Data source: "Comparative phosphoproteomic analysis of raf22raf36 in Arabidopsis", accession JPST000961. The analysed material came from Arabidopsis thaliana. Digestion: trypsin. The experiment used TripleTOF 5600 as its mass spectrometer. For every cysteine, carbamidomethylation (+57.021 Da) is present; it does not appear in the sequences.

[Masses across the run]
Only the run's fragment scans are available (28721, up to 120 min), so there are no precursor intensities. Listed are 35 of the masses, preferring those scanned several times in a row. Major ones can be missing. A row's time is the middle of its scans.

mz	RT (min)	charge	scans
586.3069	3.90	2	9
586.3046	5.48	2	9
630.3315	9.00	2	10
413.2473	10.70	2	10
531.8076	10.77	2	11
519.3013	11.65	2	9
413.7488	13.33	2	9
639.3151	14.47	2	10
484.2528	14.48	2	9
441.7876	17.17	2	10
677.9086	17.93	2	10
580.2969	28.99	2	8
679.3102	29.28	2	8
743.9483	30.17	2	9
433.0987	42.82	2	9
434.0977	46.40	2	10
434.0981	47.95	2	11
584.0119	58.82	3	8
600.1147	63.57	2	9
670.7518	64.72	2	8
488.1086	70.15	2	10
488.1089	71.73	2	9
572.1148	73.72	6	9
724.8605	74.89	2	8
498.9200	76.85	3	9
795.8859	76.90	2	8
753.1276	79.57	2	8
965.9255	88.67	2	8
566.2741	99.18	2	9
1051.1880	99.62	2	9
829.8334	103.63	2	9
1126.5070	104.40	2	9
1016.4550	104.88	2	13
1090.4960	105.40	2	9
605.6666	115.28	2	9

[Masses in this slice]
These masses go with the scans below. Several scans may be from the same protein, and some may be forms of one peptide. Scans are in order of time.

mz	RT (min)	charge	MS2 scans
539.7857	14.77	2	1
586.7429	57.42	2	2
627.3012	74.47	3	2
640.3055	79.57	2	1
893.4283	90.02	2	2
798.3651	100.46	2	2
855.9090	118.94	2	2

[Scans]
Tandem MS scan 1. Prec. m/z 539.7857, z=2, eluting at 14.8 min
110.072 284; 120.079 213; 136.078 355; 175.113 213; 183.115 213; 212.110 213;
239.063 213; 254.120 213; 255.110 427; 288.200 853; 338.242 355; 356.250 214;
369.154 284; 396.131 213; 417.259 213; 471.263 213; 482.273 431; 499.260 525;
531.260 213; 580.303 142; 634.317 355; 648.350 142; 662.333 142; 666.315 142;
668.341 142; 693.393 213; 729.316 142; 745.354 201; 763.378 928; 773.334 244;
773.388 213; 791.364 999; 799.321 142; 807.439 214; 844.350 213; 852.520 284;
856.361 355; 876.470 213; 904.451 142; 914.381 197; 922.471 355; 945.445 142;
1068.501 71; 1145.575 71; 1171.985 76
Interpretation: DRNLYELR [99%]
Fragment ions:
b6: 791.364
y2: 288.200
b4: 499.260
y7^2: 482.273
b2-NH3: 255.110
Y immonium: 136.078
b3-NH3: 369.154
y6: 807.439
b2-H2O: 254.120
a4: 471.263
y5: 693.393
y4: 580.303
b5: 662.333
b7: 904.451

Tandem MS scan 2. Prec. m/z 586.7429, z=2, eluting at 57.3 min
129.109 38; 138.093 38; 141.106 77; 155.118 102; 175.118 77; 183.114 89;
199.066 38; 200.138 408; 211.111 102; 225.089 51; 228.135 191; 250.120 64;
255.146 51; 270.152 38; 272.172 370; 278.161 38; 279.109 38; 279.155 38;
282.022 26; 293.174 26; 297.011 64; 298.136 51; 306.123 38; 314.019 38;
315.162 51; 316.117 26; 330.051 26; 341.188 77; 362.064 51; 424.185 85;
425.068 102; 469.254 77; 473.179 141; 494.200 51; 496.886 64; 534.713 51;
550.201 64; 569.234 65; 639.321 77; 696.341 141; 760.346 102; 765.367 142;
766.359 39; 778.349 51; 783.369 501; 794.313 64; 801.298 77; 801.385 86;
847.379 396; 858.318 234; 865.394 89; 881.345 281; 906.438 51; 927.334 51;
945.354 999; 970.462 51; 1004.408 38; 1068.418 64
Interpretation: NISGSM(+15.99)QS(+79.97)PR [98%]
Fragment ions:
y8: 945.354
a2: 200.138
y8-H3PO4: 847.379
y2: 272.172
y7: 858.318
b2: 228.135
y8^2: 473.179
y7-H3PO4: 760.346
y1: 175.118
y4-H3PO4: 469.254
y6: 801.298
y4-NH3: 550.201
y2-NH3: 255.146
b3-NH3: 298.136
y8-H2O: 927.334

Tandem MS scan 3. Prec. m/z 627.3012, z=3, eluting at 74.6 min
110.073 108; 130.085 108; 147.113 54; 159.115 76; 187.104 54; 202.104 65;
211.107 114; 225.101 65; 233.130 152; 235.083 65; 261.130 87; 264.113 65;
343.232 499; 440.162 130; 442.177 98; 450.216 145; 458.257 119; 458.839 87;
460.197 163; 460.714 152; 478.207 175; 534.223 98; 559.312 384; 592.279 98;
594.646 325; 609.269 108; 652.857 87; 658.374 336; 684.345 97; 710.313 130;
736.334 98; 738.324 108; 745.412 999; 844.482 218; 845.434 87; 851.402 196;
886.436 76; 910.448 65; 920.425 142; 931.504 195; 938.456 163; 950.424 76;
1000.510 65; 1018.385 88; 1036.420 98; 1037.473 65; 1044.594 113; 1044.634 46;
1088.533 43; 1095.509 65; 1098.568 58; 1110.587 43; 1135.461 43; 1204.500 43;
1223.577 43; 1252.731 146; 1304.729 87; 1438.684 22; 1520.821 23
Interpretation: S(+79.97)PSSHPYLSVSVTDPVK [85%] / SPS(+79.97)SHPYLSVSVTDPVK [10%] / SPSS(+79.97)HPYLSVSVTDPVK [5%]
Fragment ions (top candidate):
y7: 745.412
y3: 343.232
y5: 559.312
y6: 658.374
p-H3PO4^3: 594.646
y8: 844.482
b8-H3PO4: 851.402
y9: 931.504
b5-H3PO4: 478.207
y4: 458.257
y10: 1044.594
H immonium: 110.073
y1-NH3: 130.085
b7-H3PO4: 738.324
b9: 1036.420
b9-H2O: 1018.385
y12^2: 652.857
y12: 1304.729
y1: 147.113
b10: 1135.461
b11-H2O: 1204.500

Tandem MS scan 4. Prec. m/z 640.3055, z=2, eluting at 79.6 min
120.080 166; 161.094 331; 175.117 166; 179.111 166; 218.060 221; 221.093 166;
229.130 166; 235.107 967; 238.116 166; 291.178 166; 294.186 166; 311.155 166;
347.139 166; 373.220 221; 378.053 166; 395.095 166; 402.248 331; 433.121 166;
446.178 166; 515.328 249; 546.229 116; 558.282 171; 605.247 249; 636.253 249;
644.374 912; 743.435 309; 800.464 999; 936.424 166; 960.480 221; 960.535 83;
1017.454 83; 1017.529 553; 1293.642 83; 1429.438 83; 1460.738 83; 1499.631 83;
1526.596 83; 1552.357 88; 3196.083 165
Interpretation: DFGCGVELINR [99%]
Fragment ions:
y7: 800.464
a2: 235.107
y5: 644.374
y9: 1017.529
y3: 402.248
y6: 743.435
y4: 515.328
b6: 636.253
internal GC: 218.060
y8: 960.480
F immonium: 120.080
y1: 175.117

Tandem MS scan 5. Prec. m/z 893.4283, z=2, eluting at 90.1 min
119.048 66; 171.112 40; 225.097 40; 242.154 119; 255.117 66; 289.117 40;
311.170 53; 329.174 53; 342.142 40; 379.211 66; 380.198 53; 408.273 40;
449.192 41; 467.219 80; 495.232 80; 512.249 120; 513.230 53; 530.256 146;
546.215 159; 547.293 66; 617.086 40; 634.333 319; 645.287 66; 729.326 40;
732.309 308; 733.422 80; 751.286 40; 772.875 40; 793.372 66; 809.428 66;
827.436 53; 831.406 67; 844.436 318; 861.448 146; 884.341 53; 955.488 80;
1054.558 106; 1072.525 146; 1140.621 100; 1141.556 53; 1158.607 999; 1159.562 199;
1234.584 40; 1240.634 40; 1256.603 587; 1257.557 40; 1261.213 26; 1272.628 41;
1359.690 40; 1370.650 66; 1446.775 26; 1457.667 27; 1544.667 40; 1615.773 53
Interpretation: AVASSNPSLQVSVS(+79.97)FGR [98%]
Fragment ions:
y11-H3PO4: 1158.607
y11: 1256.603
y6-H3PO4: 634.333
p-H3PO4^2: 844.436
y6: 732.309
y10: 1159.562
y4: 546.215
b6: 530.256
y8-H3PO4: 861.448
y9: 1072.525
b6-H2O: 512.249
b3: 242.154
b11: 1054.558
b10: 955.488
y3: 379.211
y5-H3PO4: 547.293
y5: 645.287
b9-H2O: 809.428
y12: 1370.650
b4-H2O: 311.170
b6-NH3: 513.230
b9: 827.436
y10-H2O: 1141.556
y15: 1615.773
b2: 171.112
internal SSN: 289.117
b13: 1240.634
y13-H3PO4: 1359.690
y13: 1457.667

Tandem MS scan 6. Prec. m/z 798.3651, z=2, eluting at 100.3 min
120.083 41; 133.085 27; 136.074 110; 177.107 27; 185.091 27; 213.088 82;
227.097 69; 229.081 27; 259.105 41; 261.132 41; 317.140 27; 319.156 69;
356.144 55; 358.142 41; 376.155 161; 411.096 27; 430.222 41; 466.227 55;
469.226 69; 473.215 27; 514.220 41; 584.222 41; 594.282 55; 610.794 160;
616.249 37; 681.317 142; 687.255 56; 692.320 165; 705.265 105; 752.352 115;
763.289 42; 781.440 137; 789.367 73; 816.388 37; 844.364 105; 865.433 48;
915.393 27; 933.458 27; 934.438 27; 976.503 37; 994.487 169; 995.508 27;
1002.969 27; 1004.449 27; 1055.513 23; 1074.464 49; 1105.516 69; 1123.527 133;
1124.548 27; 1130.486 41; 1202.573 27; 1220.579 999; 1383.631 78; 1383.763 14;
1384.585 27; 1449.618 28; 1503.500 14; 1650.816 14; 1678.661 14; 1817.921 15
Interpretation: DPYPEEIASQFGDK [99%]
Fragment ions:
y11: 1220.579
y9: 994.487
y12^2: 692.320
b3: 376.155
y11^2: 610.794
y6: 681.317
y10: 1123.527
y7: 752.352
Y immonium: 136.074
b7: 844.364
b2: 213.088
y12: 1383.631
p-H2O^2: 789.367
y3: 319.156
internal PEEI: 469.226
y10-H2O: 1105.516
internal PEE: 356.144
y4: 466.227
y5: 594.282
y8: 865.433
F immonium: 120.083
b3-H2O: 358.142
b5-H2O: 584.222
b10: 1130.486
b13: 1449.618
a2: 185.091
b8: 915.393
y11-H2O: 1202.573

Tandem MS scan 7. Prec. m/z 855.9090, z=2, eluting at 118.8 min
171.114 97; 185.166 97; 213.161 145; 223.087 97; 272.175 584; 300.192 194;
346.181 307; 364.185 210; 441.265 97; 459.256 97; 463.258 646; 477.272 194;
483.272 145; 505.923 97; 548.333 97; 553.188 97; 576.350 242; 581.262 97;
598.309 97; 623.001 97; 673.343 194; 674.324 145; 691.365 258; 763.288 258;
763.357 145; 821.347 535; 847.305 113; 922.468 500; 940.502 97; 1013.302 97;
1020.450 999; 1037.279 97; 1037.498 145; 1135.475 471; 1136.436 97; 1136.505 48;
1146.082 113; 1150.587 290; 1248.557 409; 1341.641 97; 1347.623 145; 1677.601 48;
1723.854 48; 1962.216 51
Interpretation: YSLVLDPNLDAGT(+79.97)PR [90%]
Fragment ions:
y9: 1020.450
b4: 463.258
y2: 272.175
y9-H3PO4: 922.468
y10: 1135.475
y11: 1248.557
b3-H2O: 346.181
y11-H3PO4: 1150.587
b6: 691.365
b5: 576.350
b3: 364.185
internal SLV: 300.192
b6-H2O: 673.343
internal LV: 213.161
y5-H3PO4: 483.272
y12^2: 674.324
y10-H3PO4: 1037.498
y12: 1347.623
internal LV-CO: 185.166

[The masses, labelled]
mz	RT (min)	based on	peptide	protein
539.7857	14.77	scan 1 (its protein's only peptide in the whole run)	DRNLYELR	RPL22B (or a close relative) (rests on one peptide)
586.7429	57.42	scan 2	NISGSM(+15.99)QS(+79.97)PR	SNX1
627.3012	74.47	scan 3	S(+79.97)PSSHPYLSVSVTDPVK (site uncertain)	SNX1
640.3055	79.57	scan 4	DFGCGVELINR	ATP1
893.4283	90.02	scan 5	AVASSNPSLQVSVS(+79.97)FGR	Uncharacterized protein (A0A654EEG3)
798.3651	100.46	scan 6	DPYPEEIASQFGDK	ATP1
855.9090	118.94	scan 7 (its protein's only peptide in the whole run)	YSLVLDPNLDAGT(+79.97)PR	Signal transducer, putative (DUF3550/UPF0682) (F4J153) (rests on one peptide)

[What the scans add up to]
- Scans 2 and 3: 2 peptides of Sorting nexin 1 (SNX1, Q9FG38). These scans cover residues 9-35 of its 402 residues.
- Scans 4 and 6: 2 peptides of Probable pterin-4-alpha-carbinolamine dehydratase, chloroplastic (ATP1, Q9LU63). These scans cover residues 65-78 and 149-159 of its 220 residues.